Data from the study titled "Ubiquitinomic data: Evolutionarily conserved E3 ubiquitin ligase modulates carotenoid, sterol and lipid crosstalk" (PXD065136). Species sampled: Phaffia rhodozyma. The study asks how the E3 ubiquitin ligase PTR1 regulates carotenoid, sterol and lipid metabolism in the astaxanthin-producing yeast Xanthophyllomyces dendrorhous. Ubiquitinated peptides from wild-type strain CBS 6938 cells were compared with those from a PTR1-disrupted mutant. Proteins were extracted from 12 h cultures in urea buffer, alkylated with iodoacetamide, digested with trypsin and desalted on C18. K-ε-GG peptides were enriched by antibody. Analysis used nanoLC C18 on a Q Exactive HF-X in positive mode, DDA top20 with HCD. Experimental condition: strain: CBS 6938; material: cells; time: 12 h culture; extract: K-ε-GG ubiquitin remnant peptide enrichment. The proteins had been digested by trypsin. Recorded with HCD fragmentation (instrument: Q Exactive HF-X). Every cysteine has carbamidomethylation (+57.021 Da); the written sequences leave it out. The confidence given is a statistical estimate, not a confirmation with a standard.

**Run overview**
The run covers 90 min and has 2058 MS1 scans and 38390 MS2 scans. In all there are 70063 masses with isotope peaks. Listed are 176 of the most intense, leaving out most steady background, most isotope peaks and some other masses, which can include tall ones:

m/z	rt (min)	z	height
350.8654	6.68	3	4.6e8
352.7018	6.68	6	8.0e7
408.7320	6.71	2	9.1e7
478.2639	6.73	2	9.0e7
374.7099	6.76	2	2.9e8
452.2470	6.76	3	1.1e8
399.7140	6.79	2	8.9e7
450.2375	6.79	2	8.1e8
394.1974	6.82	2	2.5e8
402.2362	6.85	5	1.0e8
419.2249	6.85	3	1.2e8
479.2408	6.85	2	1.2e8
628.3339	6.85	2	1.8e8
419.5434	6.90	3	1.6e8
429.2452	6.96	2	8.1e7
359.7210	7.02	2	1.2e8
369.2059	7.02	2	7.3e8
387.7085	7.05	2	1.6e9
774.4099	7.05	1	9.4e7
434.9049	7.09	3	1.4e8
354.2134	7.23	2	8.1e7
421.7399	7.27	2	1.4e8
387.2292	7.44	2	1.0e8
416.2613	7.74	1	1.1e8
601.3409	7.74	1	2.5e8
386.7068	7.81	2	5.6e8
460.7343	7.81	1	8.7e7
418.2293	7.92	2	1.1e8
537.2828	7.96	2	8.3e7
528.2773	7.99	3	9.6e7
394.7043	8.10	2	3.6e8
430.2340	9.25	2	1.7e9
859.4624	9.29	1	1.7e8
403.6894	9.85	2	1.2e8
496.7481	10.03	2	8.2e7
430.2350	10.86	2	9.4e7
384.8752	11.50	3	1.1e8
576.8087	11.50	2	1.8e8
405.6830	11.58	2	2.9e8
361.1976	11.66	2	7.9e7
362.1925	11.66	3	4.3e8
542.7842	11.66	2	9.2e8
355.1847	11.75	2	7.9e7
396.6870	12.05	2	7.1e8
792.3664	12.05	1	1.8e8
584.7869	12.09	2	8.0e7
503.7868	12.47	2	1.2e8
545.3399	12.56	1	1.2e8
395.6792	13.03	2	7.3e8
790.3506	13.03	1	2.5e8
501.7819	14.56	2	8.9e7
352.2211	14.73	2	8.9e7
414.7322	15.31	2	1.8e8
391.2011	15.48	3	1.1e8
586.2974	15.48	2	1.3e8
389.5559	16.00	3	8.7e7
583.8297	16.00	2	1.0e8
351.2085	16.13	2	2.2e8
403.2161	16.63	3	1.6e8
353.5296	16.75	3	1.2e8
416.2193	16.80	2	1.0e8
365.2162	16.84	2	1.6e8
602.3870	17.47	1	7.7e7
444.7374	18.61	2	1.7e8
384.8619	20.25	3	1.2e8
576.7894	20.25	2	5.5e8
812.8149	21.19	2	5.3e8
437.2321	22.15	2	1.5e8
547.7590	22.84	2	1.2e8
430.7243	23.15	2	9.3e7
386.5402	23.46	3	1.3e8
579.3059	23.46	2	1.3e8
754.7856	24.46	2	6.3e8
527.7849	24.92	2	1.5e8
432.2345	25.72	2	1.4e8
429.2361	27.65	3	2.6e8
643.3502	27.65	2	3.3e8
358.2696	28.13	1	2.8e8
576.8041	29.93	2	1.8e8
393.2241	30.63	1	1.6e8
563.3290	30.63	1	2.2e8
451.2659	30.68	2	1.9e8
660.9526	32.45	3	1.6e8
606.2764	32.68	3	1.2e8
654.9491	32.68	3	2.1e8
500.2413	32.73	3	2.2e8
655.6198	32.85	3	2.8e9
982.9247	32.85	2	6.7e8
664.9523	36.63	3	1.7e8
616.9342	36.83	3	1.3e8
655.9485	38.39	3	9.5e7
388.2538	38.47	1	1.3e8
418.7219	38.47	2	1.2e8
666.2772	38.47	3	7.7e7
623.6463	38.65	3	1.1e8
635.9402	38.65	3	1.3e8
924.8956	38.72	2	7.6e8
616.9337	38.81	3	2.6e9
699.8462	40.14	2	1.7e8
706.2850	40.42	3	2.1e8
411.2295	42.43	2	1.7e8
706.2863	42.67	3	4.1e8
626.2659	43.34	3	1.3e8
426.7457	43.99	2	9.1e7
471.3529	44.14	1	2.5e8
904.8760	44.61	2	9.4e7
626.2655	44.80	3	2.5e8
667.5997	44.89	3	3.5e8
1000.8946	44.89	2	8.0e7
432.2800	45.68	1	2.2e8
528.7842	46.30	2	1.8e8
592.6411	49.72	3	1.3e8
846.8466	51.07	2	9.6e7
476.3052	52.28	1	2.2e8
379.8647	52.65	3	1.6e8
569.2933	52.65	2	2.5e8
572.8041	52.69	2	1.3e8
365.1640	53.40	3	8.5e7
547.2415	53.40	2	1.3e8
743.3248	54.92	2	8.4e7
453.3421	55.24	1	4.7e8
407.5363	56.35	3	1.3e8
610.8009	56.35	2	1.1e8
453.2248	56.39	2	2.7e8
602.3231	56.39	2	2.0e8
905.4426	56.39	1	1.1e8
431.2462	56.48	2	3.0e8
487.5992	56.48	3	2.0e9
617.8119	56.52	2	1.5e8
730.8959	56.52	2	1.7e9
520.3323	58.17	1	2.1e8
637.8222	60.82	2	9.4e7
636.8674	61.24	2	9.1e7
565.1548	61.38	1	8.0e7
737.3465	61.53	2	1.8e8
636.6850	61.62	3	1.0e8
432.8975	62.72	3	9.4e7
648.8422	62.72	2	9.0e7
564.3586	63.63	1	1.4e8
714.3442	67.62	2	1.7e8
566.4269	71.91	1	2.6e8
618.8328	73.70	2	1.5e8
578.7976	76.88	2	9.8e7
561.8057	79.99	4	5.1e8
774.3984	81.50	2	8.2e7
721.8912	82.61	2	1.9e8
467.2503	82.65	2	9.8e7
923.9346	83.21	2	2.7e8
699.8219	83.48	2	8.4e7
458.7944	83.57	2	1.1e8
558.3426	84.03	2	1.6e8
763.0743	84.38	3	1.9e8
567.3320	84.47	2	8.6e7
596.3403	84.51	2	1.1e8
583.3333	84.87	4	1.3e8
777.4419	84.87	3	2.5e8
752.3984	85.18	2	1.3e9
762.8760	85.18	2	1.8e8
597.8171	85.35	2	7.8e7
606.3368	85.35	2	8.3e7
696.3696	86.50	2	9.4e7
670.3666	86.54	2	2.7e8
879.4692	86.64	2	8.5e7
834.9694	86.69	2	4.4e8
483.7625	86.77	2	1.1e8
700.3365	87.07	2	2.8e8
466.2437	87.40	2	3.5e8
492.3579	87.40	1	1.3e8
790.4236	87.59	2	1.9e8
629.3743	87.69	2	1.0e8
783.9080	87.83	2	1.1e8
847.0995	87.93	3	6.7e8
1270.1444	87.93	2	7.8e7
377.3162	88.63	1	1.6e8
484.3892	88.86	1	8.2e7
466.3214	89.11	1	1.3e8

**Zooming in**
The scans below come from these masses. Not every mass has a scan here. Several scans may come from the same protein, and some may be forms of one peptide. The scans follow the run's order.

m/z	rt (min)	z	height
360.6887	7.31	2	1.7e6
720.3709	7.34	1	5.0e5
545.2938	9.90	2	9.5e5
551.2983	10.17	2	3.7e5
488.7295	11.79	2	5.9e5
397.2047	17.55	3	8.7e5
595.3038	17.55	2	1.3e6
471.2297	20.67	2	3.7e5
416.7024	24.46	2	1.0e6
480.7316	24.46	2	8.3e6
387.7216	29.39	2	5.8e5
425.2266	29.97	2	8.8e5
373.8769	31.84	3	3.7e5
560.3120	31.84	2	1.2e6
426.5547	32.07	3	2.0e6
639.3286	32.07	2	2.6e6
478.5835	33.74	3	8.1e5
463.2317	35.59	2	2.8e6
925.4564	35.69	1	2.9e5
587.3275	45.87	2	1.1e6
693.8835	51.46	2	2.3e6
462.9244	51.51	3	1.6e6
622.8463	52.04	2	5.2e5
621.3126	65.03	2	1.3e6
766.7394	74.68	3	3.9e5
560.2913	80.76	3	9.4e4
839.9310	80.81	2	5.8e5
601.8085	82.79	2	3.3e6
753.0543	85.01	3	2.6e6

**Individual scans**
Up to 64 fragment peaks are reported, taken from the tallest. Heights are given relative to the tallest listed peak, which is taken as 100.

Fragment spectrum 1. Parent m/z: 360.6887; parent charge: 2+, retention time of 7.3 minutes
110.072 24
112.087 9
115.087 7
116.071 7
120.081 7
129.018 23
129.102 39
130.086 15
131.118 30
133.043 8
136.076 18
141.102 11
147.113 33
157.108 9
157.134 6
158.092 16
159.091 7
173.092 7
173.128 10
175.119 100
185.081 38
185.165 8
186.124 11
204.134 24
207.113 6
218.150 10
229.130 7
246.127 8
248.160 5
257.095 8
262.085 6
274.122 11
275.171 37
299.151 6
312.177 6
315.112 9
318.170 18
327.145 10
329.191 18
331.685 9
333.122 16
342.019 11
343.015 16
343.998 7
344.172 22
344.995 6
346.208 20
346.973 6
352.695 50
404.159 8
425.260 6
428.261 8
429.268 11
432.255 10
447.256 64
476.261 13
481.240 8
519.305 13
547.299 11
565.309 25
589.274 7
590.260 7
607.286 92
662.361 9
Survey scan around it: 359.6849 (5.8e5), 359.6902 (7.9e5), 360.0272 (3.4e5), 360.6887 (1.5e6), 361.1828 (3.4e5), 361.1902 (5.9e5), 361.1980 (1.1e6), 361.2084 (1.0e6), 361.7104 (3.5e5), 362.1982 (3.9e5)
Fragment assignments: 147.113 y1, 204.134 y2, 275.171 y3, 346.208 y4, 447.256 y5, 607.286 y6, 274.122 b2, 129.102 y1-18, 130.086 y1-17, 186.124 y2-18, 589.274 y6-18, 590.260 y6-17, 246.127 a2, 315.112 internal CTA-18, 333.122 internal CTA, 404.159 internal CTAA, 133.043 C(cam) immonium
Putative peptide: ICTAAGK
Assignment confidence: almost certain
Protein: Probable phosphate transport protein mir1 (A0A0F7SRC9, Phaffia rhodozyma)

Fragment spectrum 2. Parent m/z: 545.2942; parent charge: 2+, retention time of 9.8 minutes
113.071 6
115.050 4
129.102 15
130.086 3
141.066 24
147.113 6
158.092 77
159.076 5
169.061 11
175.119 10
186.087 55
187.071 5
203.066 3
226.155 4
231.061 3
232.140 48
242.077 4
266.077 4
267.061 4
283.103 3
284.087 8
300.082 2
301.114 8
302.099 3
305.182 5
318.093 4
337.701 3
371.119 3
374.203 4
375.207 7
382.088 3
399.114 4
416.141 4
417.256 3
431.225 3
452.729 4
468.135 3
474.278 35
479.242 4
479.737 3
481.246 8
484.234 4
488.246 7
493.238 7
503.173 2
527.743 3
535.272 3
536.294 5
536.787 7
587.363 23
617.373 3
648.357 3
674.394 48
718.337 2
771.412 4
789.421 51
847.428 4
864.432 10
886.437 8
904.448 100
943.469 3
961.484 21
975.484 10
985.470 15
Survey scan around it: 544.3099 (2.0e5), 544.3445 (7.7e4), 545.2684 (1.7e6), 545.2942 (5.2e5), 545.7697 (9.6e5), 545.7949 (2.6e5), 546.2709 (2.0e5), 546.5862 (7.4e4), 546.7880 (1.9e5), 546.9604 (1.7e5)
Fragment assignments: 147.113 y1, 305.182 y3, 535.272 y5, 648.357 y6, 864.432 y8, 961.484 y9, 481.246 y9(2+), 226.155 b2, 943.469 b9, 129.102 y1-18, 130.086 y1-17
Putative peptide: KPSELTEGTK
Assignment confidence: highly likely
Protein: Probable phosphate transport protein mir1 (A0A0F7SRC9, Phaffia rhodozyma)

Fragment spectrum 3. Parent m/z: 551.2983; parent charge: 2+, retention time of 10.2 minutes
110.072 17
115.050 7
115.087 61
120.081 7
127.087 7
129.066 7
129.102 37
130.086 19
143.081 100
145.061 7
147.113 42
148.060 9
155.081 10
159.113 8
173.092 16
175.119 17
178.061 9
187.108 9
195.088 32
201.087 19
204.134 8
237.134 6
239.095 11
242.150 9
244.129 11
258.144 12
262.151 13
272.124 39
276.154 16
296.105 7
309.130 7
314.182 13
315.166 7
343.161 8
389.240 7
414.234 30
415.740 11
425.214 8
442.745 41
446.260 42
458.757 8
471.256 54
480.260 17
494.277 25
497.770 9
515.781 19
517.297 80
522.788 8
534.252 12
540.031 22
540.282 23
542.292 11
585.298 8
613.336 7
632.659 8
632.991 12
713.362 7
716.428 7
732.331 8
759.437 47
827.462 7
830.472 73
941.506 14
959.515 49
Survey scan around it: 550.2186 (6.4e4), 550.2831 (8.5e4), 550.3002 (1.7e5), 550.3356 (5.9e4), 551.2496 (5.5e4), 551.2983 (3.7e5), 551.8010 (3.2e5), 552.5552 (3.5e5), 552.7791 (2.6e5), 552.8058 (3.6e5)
Fragment assignments: 147.113 y1, 276.154 y2, 389.240 y3, 446.260 y4, 517.297 y5, 759.437 y6, 830.472 y7, 415.740 y7(2+), 959.515 y8, 480.260 y8(2+), 515.781 y9(2+), 143.081 b2, 272.124 b3, 343.161 b4, 585.298 b5, 713.362 b7, 129.102 y1-18, 130.086 y1-17, 258.144 y2-18, 941.506 y8-18, 471.256 y8-18(2+), 115.087 a2, 244.129 a3, 315.166 a4, 542.292 prec-18(2+), 129.066 internal AG, 173.092 internal AE-28, 201.087 internal AE, 242.150 internal AGL, 314.182 internal AK[GG]
Putative peptide: AAEAK[GG]AGLEK
Assignment confidence: almost certain
Protein: Probable phosphate transport protein mir1 (A0A0F7SRC9, Phaffia rhodozyma)

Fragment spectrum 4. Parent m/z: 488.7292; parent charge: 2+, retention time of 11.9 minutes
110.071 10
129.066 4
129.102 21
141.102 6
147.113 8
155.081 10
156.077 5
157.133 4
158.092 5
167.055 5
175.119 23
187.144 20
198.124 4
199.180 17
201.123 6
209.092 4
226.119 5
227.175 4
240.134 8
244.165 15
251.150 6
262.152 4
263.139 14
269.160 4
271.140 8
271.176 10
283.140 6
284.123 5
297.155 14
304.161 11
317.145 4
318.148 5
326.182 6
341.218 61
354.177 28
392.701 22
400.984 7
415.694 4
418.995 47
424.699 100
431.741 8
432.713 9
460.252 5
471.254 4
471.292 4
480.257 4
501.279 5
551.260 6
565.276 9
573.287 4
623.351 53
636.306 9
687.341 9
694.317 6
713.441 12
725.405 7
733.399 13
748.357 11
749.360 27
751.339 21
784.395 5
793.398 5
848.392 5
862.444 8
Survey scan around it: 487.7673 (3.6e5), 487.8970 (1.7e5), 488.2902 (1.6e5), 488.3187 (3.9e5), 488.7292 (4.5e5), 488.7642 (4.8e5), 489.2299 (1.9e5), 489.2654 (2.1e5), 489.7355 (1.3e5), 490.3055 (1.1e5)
Fragment assignments: 175.119 y1, 262.152 y2, 565.276 y5, 694.317 y6, 751.339 y7, 848.392 y8, 424.699 y8(2+), 129.066 b2, 226.119 b3, 283.140 b4, 158.092 y1-17, 501.279 y5-64, 687.341 y7-64, 784.395 y8-64, 392.701 y8-64(2+), 415.694 y8-18(2+), 198.124 a3, 284.123 internal PGE
Putative peptide: GAPGEGM[Oxidation]VSR
Assignment confidence: almost certain
Protein: Probable phosphate transport protein mir1 (A0A0F7SRC9, Phaffia rhodozyma)

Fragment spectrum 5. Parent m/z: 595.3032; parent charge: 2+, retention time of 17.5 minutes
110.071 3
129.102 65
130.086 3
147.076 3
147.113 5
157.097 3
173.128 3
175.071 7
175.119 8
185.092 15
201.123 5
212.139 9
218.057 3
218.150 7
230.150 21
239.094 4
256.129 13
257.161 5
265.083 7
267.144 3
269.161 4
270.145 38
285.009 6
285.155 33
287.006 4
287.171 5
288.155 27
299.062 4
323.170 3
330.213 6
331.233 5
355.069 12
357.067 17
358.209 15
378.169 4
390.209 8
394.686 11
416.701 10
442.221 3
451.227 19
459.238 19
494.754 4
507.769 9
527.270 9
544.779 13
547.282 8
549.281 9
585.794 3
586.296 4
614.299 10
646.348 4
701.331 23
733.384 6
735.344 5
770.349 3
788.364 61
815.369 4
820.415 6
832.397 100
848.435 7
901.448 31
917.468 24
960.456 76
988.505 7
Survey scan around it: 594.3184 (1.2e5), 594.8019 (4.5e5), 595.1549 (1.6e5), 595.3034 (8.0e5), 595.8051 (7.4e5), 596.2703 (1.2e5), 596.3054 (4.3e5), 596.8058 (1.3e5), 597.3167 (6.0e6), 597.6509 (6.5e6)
Fragment assignments: 175.119 y1, 549.281 y5, 735.344 y7, 832.397 y8, 416.701 y8(2+), 960.456 y10, 544.779 y11(2+), 230.150 b2, 287.171 b3, 358.209 b4, 815.369 y8-17, 212.139 b2-18, 269.161 b3-18, 270.145 b3-17, 330.213 a4, 586.296 prec-18(2+), 257.161 internal KGA
Putative peptide: TKGAPGEGMVSR
Assignment confidence: almost certain
Protein: Probable phosphate transport protein mir1 (A0A0F7SRC9, Phaffia rhodozyma)
Probably mixed in: SSILSSSHSAGR, charge 2, m/z 594.80; its peaks: 175.071 b2, 288.155 b3, 390.209 y4, 527.270 y5, 614.299 y6, 701.331 y7, 788.364 y8, 901.448 y9

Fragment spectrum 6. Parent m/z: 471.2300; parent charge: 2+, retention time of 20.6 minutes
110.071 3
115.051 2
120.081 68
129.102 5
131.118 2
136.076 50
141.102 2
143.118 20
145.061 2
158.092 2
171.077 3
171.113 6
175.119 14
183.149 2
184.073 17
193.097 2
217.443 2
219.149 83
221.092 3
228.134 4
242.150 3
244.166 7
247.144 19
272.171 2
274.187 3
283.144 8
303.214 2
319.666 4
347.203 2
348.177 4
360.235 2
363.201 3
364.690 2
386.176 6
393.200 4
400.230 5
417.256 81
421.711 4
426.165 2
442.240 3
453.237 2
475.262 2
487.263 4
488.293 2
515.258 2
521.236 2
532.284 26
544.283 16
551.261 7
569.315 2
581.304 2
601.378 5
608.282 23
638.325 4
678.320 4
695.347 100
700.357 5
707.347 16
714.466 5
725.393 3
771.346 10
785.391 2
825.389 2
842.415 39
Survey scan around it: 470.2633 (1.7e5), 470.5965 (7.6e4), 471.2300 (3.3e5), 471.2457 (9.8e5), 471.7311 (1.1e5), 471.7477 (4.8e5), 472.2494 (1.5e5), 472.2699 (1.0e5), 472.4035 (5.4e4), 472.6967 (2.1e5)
Fragment assignments: 175.119 y1, 347.203 y3, 551.261 y5, 608.282 y6, 771.346 y7, 386.176 y7(2+), 171.113 b2, 158.092 y1-17, 487.263 y5-64, 544.283 y6-64, 707.347 y7-64, 143.118 a2, 136.076 Y immonium
Putative peptide: GLYGGM[Oxidation]TAR
Assignment confidence: almost certain
Protein: Probable phosphate transport protein mir1 (A0A0F7SRC9, Phaffia rhodozyma)

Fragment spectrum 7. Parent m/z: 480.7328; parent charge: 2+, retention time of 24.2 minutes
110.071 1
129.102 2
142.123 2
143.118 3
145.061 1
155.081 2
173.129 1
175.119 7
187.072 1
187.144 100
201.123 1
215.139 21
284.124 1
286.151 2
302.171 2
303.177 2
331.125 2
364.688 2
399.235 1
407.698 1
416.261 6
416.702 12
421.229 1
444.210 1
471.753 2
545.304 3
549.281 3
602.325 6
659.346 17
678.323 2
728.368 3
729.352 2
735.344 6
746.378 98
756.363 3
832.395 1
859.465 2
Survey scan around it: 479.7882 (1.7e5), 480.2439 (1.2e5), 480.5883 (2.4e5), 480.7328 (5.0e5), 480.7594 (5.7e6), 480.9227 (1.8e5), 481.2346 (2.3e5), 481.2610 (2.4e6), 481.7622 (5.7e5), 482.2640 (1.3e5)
Compared with scan 4, this peptide measures about 15.99 Da lighter. Shared peaks include scan 4's y1. Shifted by that mass, divided by the ion's charge: that scan's y5 to 549.281, y6 to 678.323, y7 to 735.344, y8 to 832.395, y8(2+) to 416.702.
Fragment assignments: 175.119 y1, 549.281 y5, 678.323 y6, 735.344 y7, 832.395 y8, 416.702 y8(2+), 407.698 y8-18(2+)
Putative peptide: GAPGEGMVSR
Assignment confidence: highly likely
Protein: Probable phosphate transport protein mir1 (A0A0F7SRC9, Phaffia rhodozyma)

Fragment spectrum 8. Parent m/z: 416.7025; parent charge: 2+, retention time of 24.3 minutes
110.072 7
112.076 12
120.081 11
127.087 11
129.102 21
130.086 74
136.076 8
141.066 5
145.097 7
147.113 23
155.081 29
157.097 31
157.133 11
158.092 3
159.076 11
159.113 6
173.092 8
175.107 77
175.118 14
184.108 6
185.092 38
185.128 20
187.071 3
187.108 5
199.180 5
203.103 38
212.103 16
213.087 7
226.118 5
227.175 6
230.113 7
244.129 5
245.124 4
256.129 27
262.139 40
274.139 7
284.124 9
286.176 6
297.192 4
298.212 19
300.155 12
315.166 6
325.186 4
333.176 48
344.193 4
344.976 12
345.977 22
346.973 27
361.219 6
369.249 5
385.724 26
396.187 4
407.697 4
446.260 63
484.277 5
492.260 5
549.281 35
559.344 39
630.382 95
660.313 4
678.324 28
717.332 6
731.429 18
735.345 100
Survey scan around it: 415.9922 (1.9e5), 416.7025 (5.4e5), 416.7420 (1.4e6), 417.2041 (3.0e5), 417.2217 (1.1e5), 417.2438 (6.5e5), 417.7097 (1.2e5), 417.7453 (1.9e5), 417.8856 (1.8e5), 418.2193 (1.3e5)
Against scan 7, this peptide measures about 128.06 Da lighter. The two peak together, so the shorter may have broken off the longer in the ion source. Shared peaks include that scan's y1, y5, y6 and y7.
Fragment assignments: 175.118 y1, 361.219 y3, 492.260 y4, 549.281 y5, 678.324 y6, 735.345 y7, 155.081 b2, 284.124 b3, 158.092 y1-17, 245.124 y2-17, 344.193 y3-17, 660.313 y6-18, 717.332 y7-18, 127.087 a2, 256.129 a3, 407.697 prec-18(2+)
Putative peptide: PGEGMVSR
Assignment confidence: almost certain
Protein: Probable phosphate transport protein mir1 (A0A0F7SRC9, Phaffia rhodozyma)

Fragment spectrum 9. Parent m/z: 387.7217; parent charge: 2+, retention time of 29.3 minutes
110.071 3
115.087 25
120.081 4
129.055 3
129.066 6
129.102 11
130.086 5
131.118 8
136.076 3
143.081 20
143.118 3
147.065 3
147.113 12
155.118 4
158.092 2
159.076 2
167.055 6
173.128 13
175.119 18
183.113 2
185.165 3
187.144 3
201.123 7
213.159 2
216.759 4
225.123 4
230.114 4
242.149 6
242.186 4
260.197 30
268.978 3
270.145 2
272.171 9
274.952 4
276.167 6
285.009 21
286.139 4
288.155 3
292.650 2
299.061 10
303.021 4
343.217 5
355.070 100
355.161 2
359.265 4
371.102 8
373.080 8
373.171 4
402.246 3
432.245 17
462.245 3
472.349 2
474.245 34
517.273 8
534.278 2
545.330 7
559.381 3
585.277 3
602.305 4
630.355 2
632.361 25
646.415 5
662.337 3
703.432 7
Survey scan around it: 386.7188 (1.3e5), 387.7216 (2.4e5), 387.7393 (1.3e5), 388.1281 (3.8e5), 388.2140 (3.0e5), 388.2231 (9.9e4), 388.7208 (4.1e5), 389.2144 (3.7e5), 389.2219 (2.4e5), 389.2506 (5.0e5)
Fragment assignments: 147.113 y1, 260.197 y2, 432.245 y4, 545.330 y5, 632.361 y6, 143.081 b2, 230.114 b3, 129.102 y1-18, 130.086 y1-17, 242.186 y2-18, 115.087 a2, 286.139 internal IGD, 373.171 internal SIGD
Putative peptide: AASIGDLK
Assignment confidence: more likely than not
Protein: Probable phosphate transport protein mir1 (A0A0F7SRC9, Phaffia rhodozyma), if the peptide is right
Probably mixed in: AGSSLVLK, charge 2, m/z 387.74; its peaks: 129.066 b2, 359.265 y3, 472.349 y4, 559.381 y5, 646.415 y6, 703.432 y7

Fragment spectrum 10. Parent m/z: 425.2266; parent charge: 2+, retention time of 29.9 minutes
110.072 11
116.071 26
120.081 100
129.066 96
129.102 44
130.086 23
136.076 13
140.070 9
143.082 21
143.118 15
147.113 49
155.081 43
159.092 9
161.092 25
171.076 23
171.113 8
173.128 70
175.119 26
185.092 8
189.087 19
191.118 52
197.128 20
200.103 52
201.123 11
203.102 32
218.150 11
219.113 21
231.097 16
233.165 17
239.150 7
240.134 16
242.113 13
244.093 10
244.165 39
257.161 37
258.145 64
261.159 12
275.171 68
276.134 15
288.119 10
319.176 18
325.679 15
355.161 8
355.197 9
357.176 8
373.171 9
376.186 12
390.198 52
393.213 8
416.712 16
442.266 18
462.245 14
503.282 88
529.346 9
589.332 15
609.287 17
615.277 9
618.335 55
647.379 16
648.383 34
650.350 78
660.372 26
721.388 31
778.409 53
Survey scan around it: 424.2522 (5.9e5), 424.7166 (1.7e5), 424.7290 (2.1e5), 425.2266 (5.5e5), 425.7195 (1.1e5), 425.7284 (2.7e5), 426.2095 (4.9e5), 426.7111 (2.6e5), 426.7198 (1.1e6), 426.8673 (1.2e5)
Fragment assignments: 147.113 y1, 275.171 y2, 390.198 y3, 503.282 y4, 650.350 y5, 325.679 y5(2+), 721.388 y6, 778.409 y7, 129.066 b2, 200.103 b3, 129.102 y1-18, 130.086 y1-17, 257.161 y2-18, 258.145 y2-17, 373.171 y3-17, 416.712 prec-17(2+), 191.118 internal AF-28, 219.113 internal AF, 233.165 internal FL-28, 244.093 internal DQ, 261.159 internal FL, 276.134 internal GAF, 357.176 internal LDQ, 376.186 internal FLD, 120.081 F immonium
Putative peptide: AGAFLDQK
Assignment confidence: almost certain
Protein: Probable phosphate transport protein mir1 (A0A0F7SRC9, Phaffia rhodozyma)

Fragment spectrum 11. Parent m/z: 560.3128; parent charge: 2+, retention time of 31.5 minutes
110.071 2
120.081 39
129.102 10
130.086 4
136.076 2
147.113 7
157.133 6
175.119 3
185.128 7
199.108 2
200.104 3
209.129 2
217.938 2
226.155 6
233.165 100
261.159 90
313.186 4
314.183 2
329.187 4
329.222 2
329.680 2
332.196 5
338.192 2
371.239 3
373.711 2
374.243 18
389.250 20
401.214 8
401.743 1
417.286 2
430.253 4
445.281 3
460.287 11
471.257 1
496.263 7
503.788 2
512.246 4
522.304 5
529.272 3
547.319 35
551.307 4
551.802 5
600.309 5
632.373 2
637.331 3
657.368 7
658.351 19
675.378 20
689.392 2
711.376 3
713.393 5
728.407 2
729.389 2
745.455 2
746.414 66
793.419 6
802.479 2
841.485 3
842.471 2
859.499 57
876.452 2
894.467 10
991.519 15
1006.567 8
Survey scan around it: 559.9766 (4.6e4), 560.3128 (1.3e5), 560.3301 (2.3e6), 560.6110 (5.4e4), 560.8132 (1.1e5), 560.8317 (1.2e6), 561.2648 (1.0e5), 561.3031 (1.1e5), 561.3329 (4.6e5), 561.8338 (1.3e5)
Fragment assignments: 175.119 y1, 522.304 y4, 637.331 y5, 793.419 y7, 894.467 y8, 991.519 y9, 496.263 y9(2+), 226.155 b2, 876.452 y8-18, 209.129 b2-17, 551.307 prec-18(2+), 551.802 prec-17(2+), 136.076 Y immonium
Putative peptide: KPTGVDLYAR
Assignment confidence: highly likely
Protein: Probable phosphate transport protein mir1 (A0A0F7SRC9, Phaffia rhodozyma)

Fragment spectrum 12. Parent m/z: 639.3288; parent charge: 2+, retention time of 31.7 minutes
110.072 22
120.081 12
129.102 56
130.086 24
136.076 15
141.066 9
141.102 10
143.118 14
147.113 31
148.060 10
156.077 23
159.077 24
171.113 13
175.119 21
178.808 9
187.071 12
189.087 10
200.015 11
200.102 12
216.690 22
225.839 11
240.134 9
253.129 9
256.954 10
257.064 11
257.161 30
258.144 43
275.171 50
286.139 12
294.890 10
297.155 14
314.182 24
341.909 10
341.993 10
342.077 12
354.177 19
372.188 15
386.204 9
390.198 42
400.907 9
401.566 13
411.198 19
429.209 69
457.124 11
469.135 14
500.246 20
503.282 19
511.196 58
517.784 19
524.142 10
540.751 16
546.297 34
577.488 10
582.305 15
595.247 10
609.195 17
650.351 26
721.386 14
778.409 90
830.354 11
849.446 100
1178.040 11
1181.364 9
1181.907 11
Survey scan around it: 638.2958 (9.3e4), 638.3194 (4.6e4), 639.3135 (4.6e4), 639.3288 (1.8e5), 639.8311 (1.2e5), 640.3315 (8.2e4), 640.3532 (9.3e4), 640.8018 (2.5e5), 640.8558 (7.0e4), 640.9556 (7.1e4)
Against scan 10, the neutral mass is about 428.20 Da heavier. The peaks in common include scan 10's y1, y2, y3, y4, y5, y6 and y7.
Fragment assignments: 147.113 y1, 275.171 y2, 390.198 y3, 503.282 y4, 650.351 y5, 721.386 y6, 778.409 y7, 849.446 y8, 546.297 y9(2+), 187.071 b2, 429.209 b3, 500.246 b4, 129.102 y1-18, 130.086 y1-17, 257.161 y2-18, 258.144 y2-17, 372.188 y3-18, 411.198 b3-18, 159.077 a2, 200.102 internal AGA, 314.182 internal K[GG]A, 120.081 F immonium
Putative peptide: GEK[GG]AGAFLDQK
Assignment confidence: almost certain
Protein: Probable phosphate transport protein mir1 (A0A0F7SRC9, Phaffia rhodozyma)

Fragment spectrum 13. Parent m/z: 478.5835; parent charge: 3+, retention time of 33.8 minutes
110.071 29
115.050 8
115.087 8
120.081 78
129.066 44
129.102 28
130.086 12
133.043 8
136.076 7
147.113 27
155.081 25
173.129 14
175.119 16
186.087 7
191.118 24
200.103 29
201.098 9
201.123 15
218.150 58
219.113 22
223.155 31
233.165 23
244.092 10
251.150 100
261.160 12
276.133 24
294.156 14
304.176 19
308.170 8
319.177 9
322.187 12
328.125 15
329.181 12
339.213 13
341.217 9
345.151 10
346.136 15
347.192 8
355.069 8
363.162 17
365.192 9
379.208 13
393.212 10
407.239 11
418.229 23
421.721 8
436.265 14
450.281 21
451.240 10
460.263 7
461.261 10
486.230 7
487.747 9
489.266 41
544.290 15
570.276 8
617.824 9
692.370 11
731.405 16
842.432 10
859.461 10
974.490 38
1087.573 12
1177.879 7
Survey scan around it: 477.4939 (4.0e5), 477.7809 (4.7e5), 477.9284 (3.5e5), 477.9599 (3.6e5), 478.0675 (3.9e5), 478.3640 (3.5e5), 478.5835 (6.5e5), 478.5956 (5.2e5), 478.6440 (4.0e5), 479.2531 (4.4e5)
Relative to scan 10, the neutral mass is about 584.29 Da heavier. Recurring here: scan 10's b2, b3 and y1. Shifted by that mass, divided by the ion's charge: scan 10's y2 to 859.461 (y7 here), y3 to 974.490 (y8 here), y5(2+) to 617.824 (y10(2+) here).
Fragment assignments: 147.113 y1, 218.150 y2, 347.192 y3, 418.229 y4, 489.266 y5, 731.405 y6, 859.461 y7, 974.490 y8, 487.747 y8(2+), 617.824 y10(2+), 129.066 b2, 200.103 b3, 129.102 y1-18, 130.086 y1-17, 201.123 y2-17, 329.181 y3-18, 842.432 y7-17, 421.721 y7-17(2+), 191.118 internal AF-28, 219.113 internal AF, 233.165 internal FL-28, 244.092 internal DQ, 261.160 internal FL, 276.133 internal GAF, 486.230 internal DQK[GG], 120.081 F immonium
Putative peptide: AGAFLDQK[GG]AAEAK
Assignment confidence: almost certain
Protein: Probable phosphate transport protein mir1 (A0A0F7SRC9, Phaffia rhodozyma)

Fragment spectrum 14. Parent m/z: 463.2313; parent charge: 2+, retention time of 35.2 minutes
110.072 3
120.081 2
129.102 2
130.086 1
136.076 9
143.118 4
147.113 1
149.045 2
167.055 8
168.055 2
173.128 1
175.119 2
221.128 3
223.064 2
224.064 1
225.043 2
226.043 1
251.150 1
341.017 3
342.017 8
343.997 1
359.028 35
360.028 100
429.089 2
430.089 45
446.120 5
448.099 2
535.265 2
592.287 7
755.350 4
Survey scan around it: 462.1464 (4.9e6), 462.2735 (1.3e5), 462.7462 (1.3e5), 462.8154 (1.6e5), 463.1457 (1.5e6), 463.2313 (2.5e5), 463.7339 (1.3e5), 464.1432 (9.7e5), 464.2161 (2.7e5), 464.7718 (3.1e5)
Against scan 6, the neutral mass is about 16.00 Da lighter. The peaks in common include scan 6's y1. Shifted by that mass: that scan's y5 to 535.265, y6 to 592.287, y7 to 755.350.
Fragment assignments: 175.119 y1, 535.265 y5, 592.287 y6, 755.350 y7, 143.118 a2, 136.076 Y immonium
Putative peptide: GLYGGMTAR
Assignment confidence: highly likely
Protein: Probable phosphate transport protein mir1 (A0A0F7SRC9, Phaffia rhodozyma)

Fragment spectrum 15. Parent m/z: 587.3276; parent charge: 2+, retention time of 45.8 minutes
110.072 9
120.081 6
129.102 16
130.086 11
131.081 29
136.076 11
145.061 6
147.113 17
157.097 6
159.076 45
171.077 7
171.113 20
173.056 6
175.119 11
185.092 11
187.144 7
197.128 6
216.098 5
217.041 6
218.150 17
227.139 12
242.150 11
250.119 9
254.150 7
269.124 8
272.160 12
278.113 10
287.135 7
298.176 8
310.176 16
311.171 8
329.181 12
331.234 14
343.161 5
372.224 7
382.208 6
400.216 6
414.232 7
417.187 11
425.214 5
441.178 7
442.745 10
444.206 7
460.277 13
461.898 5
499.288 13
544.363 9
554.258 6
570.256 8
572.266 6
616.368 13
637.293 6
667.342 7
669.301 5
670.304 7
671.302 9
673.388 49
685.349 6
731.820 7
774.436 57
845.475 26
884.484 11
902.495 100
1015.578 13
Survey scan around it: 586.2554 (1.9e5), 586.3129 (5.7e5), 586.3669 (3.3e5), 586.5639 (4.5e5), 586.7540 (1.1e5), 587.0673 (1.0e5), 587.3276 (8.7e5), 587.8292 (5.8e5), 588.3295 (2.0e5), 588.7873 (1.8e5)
Fragment assignments: 147.113 y1, 218.150 y2, 331.234 y3, 460.277 y4, 616.368 y6, 673.388 y7, 774.436 y8, 845.475 y9, 902.495 y10, 1015.578 y11, 159.076 b2, 272.160 b3, 329.181 b4, 400.216 b5, 129.102 y1-18, 130.086 y1-17, 414.232 y9-18(2+), 884.484 y10-18, 442.745 y10-18(2+), 499.288 y11-18(2+), 254.150 b3-18, 311.171 b4-18, 382.208 b5-18, 131.081 a2, 372.224 a5, 157.097 internal GV, 171.113 internal LG, 216.098 internal TGG, 242.150 internal ALG, 287.135 internal GATG, 343.161 internal GGVE
Putative peptide: SALGATGGVEIAK
Assignment confidence: almost certain
Protein: Probable phosphate transport protein mir1 (A0A0F7SRC9, Phaffia rhodozyma)

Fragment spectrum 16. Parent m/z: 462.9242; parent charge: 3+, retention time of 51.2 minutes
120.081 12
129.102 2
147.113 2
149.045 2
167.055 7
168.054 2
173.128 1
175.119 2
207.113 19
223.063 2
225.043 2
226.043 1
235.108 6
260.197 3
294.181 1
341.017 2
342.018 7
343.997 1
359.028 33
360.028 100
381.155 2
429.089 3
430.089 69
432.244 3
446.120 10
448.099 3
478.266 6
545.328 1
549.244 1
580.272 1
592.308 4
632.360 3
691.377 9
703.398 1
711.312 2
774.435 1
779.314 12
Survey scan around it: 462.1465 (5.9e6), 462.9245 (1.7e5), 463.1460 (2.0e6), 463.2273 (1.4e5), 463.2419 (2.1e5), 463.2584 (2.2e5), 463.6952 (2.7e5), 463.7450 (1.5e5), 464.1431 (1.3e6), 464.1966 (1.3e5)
Fragment assignments: 147.113 y1, 260.197 y2, 432.244 y4, 545.328 y5, 632.360 y6, 703.398 y7, 774.435 y8, 478.266 b9(2+), 129.102 y1-18
Putative peptide: AGLEK[GG]AASIGDLK
Assignment confidence: highly likely
Protein: Probable phosphate transport protein mir1 (A0A0F7SRC9, Phaffia rhodozyma)

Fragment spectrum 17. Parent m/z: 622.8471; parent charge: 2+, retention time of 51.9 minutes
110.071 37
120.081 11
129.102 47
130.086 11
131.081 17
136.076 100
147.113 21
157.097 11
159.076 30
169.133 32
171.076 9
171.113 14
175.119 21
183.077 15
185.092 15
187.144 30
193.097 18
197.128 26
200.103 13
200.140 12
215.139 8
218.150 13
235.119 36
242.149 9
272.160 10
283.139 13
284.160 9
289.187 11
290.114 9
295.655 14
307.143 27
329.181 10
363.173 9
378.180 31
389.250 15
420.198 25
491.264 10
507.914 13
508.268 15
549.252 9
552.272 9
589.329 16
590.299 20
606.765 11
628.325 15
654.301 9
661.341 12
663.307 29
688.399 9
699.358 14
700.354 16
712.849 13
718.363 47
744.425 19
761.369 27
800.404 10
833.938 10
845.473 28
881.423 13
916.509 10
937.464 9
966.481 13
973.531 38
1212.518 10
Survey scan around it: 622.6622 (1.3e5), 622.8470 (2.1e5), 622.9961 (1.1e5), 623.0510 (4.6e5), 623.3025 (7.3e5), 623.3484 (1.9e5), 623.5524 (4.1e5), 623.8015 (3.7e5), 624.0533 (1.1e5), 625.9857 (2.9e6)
Relative to scan 15, this peptide measures about 71.04 Da heavier. Recurring here: that scan's b2, b3 and b4. Moved by the same mass: that scan's y1 to 218.150 (y2 here), y2 to 289.187 (y3 here), y7 to 744.425 (y8 here), y8 to 845.473 (y9 here), y9 to 916.509 (y10 here).
Fragment assignments: 218.150 y2, 289.187 y3, 744.425 y8, 845.473 y9, 916.509 y10, 973.531 y11, 159.076 b2, 272.160 b3, 329.181 b4, 200.140 y2-18, 131.081 a2
Putative peptide: SALGATGGVEIAKA
Assignment confidence: almost certain
Protein: Probable phosphate transport protein mir1 (A0A0F7SRC9, Phaffia rhodozyma)

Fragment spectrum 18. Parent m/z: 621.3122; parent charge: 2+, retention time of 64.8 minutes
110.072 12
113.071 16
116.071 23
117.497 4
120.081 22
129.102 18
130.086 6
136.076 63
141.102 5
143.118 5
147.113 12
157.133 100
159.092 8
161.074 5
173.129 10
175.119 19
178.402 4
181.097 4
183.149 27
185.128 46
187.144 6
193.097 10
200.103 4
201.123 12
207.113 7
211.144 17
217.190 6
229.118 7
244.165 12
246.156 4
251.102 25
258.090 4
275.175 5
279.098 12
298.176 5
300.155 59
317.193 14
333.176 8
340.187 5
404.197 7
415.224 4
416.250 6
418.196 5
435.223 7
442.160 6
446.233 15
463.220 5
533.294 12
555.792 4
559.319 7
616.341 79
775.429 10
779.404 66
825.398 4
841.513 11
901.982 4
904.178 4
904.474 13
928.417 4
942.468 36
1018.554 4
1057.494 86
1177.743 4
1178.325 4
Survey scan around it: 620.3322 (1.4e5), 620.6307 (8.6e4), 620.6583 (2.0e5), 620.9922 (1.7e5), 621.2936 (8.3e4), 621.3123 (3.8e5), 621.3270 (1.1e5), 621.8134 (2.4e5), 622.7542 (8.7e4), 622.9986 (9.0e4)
Fragment assignments: 175.119 y1, 246.156 y2, 317.193 y3, 446.233 y4, 559.319 y5, 616.341 y6, 779.404 y7, 942.468 y8, 1057.494 y9, 185.128 b2, 300.155 b3, 463.220 b4, 157.133 a2, 435.223 a4, 201.123 internal ID-28, 229.118 internal ID, 251.102 internal DY-28, 279.098 internal DY, 442.160 internal DYY, 136.076 Y immonium
Putative peptide: AIDYYGIEAAR
Assignment confidence: almost certain
Protein: Probable phosphate transport protein mir1 (A0A0F7SRC9, Phaffia rhodozyma)

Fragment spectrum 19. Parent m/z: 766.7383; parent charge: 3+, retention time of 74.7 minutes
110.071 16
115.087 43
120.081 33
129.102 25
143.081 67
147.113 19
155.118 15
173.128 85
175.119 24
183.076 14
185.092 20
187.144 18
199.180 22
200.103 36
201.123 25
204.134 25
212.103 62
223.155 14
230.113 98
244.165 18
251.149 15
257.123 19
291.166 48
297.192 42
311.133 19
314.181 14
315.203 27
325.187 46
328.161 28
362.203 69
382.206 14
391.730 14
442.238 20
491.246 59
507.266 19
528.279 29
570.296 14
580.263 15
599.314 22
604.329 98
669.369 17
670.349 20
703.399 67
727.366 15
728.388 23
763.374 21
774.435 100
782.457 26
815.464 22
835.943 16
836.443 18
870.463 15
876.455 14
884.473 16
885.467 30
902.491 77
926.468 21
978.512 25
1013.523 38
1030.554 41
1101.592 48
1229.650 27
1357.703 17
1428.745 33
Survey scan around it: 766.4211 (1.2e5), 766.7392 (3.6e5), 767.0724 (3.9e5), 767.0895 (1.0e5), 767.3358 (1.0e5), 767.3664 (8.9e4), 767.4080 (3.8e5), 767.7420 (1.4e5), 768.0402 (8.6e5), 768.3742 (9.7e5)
Fragment assignments: 147.113 y1, 204.134 y2, 291.166 y3, 362.203 y4, 491.246 y5, 604.329 y6, 703.399 y7, 774.435 y8, 902.491 y9, 1030.554 y10, 1101.592 y11, 1229.650 y12, 1357.703 y13, 1428.745 y14, 835.943 y15(2+), 978.512 y18(2+), 143.081 b2, 230.113 b3, 870.463 b8, 599.314 b11(2+), 129.102 y1-18, 885.467 y9-17, 1013.523 y10-17, 507.266 y10-17(2+), 670.349 y13-18(2+), 212.103 b3-18, 325.187 b4-18, 382.206 b5-18, 115.087 a2, 173.128 internal SI-28, 200.103 internal AQ, 201.123 internal SI, 257.123 internal QQ, 314.181 internal K[GG]A, 328.161 internal AQQ, 442.238 internal K[GG]AQ, 528.279 internal GDLK[GG], 570.296 internal K[GG]AQQ, 836.443 y15(2+) M+1
Putative peptide: AASIGDLK[GG]AQQAQQAVLEASGK
Assignment confidence: almost certain
Protein: Probable phosphate transport protein mir1 (A0A0F7SRC9, Phaffia rhodozyma)

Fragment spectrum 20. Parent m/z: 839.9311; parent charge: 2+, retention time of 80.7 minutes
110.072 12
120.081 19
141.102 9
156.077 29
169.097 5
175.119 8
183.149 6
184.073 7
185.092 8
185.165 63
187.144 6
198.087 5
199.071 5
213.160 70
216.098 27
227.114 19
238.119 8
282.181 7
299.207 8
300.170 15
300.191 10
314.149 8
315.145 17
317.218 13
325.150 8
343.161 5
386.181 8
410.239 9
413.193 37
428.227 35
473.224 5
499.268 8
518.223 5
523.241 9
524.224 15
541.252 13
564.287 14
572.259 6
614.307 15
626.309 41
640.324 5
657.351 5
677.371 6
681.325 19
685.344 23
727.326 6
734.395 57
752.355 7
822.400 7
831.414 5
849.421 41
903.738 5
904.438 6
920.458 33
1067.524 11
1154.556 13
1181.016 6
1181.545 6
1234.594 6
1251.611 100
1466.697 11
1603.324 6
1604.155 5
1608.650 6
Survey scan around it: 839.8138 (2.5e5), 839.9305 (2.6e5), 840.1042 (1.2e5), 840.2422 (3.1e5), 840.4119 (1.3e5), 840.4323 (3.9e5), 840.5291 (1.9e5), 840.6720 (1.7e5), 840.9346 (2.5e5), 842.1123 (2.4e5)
Fragment assignments: 175.119 y1, 564.287 y6, 677.371 y7, 734.395 y8, 849.421 y9, 920.458 y10, 1067.524 y11, 1154.556 y12, 1251.611 y13, 626.309 y13(2+), 1466.697 y15, 213.160 b2, 300.191 b3, 1234.594 y13-17, 282.181 b3-18, 410.239 b4-18, 185.165 a2, 831.414 prec-17(2+), 185.092 internal PS, 198.087 internal SQ-18, 216.098 internal SQ, 343.161 internal N[Deamidated]GLG, 518.223 internal PSFAN[Deamidated], 120.081 F immonium
Putative peptide: LVSQPSFAN[Deamidated]GLGGGFAR
Assignment confidence: almost certain
Protein: Probable phosphate transport protein mir1 (A0A0F7SRC9, Phaffia rhodozyma)

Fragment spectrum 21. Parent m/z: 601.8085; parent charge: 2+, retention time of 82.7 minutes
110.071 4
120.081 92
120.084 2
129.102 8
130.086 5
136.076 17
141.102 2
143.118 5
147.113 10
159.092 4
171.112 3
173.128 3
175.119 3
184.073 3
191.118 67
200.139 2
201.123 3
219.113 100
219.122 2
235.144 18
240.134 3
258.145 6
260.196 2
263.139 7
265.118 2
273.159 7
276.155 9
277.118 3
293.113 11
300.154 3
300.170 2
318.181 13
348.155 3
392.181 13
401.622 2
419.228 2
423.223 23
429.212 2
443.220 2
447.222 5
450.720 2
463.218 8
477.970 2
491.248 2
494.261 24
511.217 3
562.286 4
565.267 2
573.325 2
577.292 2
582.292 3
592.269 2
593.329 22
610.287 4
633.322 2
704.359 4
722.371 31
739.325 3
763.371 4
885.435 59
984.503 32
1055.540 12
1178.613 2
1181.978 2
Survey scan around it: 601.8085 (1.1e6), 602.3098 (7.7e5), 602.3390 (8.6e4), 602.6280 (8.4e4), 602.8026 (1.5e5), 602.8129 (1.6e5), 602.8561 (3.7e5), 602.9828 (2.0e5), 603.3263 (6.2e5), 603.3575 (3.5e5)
Fragment assignments: 147.113 y1, 276.155 y2, 423.223 y3, 494.261 y4, 593.329 y5, 722.371 y6, 885.435 y7, 443.220 y7(2+), 984.503 y8, 1055.540 y9, 219.113 b2, 318.181 b3, 610.287 b5, 129.102 y1-18, 130.086 y1-17, 258.145 y2-18, 704.359 y6-18, 300.170 b3-18, 191.118 a2, 582.292 a5, 143.118 internal AV-28, 171.112 internal AV, 235.144 internal VY-28, 263.139 internal VY, 265.118 internal YE-28, 277.118 internal FE, 293.113 internal YE, 300.154 internal EVA, 348.155 internal AFE, 392.181 internal VYE, 447.222 internal EVAF, 463.218 internal AVYE, 491.248 internal VYEV, 120.081 F immonium, 136.076 Y immonium
Putative peptide: FAVYEVAFEK
Assignment confidence: almost certain
Protein: Probable phosphate transport protein mir1 (A0A0F7SRC9, Phaffia rhodozyma)

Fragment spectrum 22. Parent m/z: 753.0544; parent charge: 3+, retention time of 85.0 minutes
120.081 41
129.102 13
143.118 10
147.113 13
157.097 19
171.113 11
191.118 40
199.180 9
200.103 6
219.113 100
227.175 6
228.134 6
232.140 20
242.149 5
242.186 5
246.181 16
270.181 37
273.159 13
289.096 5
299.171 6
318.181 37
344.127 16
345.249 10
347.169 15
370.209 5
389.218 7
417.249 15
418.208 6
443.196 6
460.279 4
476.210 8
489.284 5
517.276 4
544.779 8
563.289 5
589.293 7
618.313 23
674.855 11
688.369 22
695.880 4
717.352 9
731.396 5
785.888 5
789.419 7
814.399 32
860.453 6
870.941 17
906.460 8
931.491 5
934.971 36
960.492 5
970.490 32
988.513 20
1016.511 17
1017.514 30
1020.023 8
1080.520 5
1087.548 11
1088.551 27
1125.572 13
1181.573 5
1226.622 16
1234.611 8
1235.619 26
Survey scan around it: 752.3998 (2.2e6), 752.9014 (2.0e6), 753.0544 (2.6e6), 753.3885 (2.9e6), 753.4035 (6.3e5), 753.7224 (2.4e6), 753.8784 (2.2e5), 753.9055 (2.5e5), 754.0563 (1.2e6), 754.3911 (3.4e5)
Fragment assignments: 147.113 y1, 246.181 y2, 345.249 y3, 460.279 y4, 688.369 y6, 789.419 y7, 860.453 y8, 931.491 y9, 988.513 y10, 1125.572 y11, 563.289 y11(2+), 1226.622 y12, 785.888 y15(2+), 814.399 y16(2+), 870.941 y17(2+), 906.460 y18(2+), 934.971 y19(2+), 970.490 y20(2+), 1020.023 y21(2+), 219.113 b2, 318.181 b3, 389.218 b4, 517.276 b6, 129.102 y1-18, 191.118 a2, 489.284 a6, 143.118 internal AV-28, 171.113 internal AV, 200.103 internal AGA, 228.134 internal VAG, 242.149 internal AVA, 289.096 internal GCA, 299.171 internal AVAG, 344.127 internal PMD, 443.196 internal PMDV, 120.081 F immonium
Putative peptide: FAVAGALGCAITHGAATPMDVVK
Assignment confidence: almost certain
Protein: Probable phosphate transport protein mir1 (A0A0F7SRC9, Phaffia rhodozyma)

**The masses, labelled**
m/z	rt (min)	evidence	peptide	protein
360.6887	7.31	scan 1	ICTAAGK	Probable phosphate transport protein mir1 (A0A0F7SRC9)
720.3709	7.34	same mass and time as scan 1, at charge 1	ICTAAGK	Probable phosphate transport protein mir1 (A0A0F7SRC9)
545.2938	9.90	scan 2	KPSELTEGTK	Probable phosphate transport protein mir1 (A0A0F7SRC9)
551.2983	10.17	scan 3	AAEAK[GG]AGLEK	Probable phosphate transport protein mir1 (A0A0F7SRC9)
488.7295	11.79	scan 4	GAPGEGM[Oxidation]VSR	Probable phosphate transport protein mir1 (A0A0F7SRC9)
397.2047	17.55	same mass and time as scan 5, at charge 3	TKGAPGEGMVSR	Probable phosphate transport protein mir1 (A0A0F7SRC9)
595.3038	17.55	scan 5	TKGAPGEGMVSR	Probable phosphate transport protein mir1 (A0A0F7SRC9)
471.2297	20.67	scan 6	GLYGGM[Oxidation]TAR	Probable phosphate transport protein mir1 (A0A0F7SRC9)
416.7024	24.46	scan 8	PGEGMVSR	Probable phosphate transport protein mir1 (A0A0F7SRC9)
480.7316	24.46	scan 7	GAPGEGMVSR	Probable phosphate transport protein mir1 (A0A0F7SRC9)
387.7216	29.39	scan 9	AASIGDLK (uncertain)	Probable phosphate transport protein mir1 (A0A0F7SRC9), if the peptide is right
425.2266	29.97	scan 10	AGAFLDQK	Probable phosphate transport protein mir1 (A0A0F7SRC9)
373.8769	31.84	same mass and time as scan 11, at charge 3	KPTGVDLYAR	Probable phosphate transport protein mir1 (A0A0F7SRC9)
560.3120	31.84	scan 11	KPTGVDLYAR	Probable phosphate transport protein mir1 (A0A0F7SRC9)
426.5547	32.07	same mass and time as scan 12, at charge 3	GEK[GG]AGAFLDQK	Probable phosphate transport protein mir1 (A0A0F7SRC9)
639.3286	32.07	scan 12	GEK[GG]AGAFLDQK	Probable phosphate transport protein mir1 (A0A0F7SRC9)
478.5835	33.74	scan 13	AGAFLDQK[GG]AAEAK	Probable phosphate transport protein mir1 (A0A0F7SRC9)
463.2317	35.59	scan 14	GLYGGMTAR	Probable phosphate transport protein mir1 (A0A0F7SRC9)
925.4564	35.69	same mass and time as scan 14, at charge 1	GLYGGMTAR	Probable phosphate transport protein mir1 (A0A0F7SRC9)
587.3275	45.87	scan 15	SALGATGGVEIAK	Probable phosphate transport protein mir1 (A0A0F7SRC9)
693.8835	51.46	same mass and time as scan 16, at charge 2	AGLEK[GG]AASIGDLK	Probable phosphate transport protein mir1 (A0A0F7SRC9)
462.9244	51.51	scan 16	AGLEK[GG]AASIGDLK	Probable phosphate transport protein mir1 (A0A0F7SRC9)
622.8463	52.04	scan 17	SALGATGGVEIAKA	Probable phosphate transport protein mir1 (A0A0F7SRC9)
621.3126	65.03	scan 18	AIDYYGIEAAR	Probable phosphate transport protein mir1 (A0A0F7SRC9)
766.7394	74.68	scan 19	AASIGDLK[GG]AQQAQQAVLEASGK	Probable phosphate transport protein mir1 (A0A0F7SRC9)
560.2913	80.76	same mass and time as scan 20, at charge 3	LVSQPSFAN[Deamidated]GLGGGFAR	Probable phosphate transport protein mir1 (A0A0F7SRC9)
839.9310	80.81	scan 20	LVSQPSFAN[Deamidated]GLGGGFAR	Probable phosphate transport protein mir1 (A0A0F7SRC9)
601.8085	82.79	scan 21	FAVYEVAFEK	Probable phosphate transport protein mir1 (A0A0F7SRC9)
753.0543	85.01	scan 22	FAVAGALGCAITHGAATPMDVVK	Probable phosphate transport protein mir1 (A0A0F7SRC9)

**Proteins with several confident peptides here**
- Scans 1, 2, 3, 4, 5, 6, 7, 8, 10, 11, 12, 13, 14, 15, 16, 17, 18, 19, 20, 21 and 22: 19 peptides of Probable phosphate transport protein mir1 (A0A0F7SRC9, Phaffia rhodozyma). These scans cover residues 23-98, 157-167, 199-215, 244-270, 302-313, 325-333 and 353-366 of its 366 residues. Scan 9 may belong here too.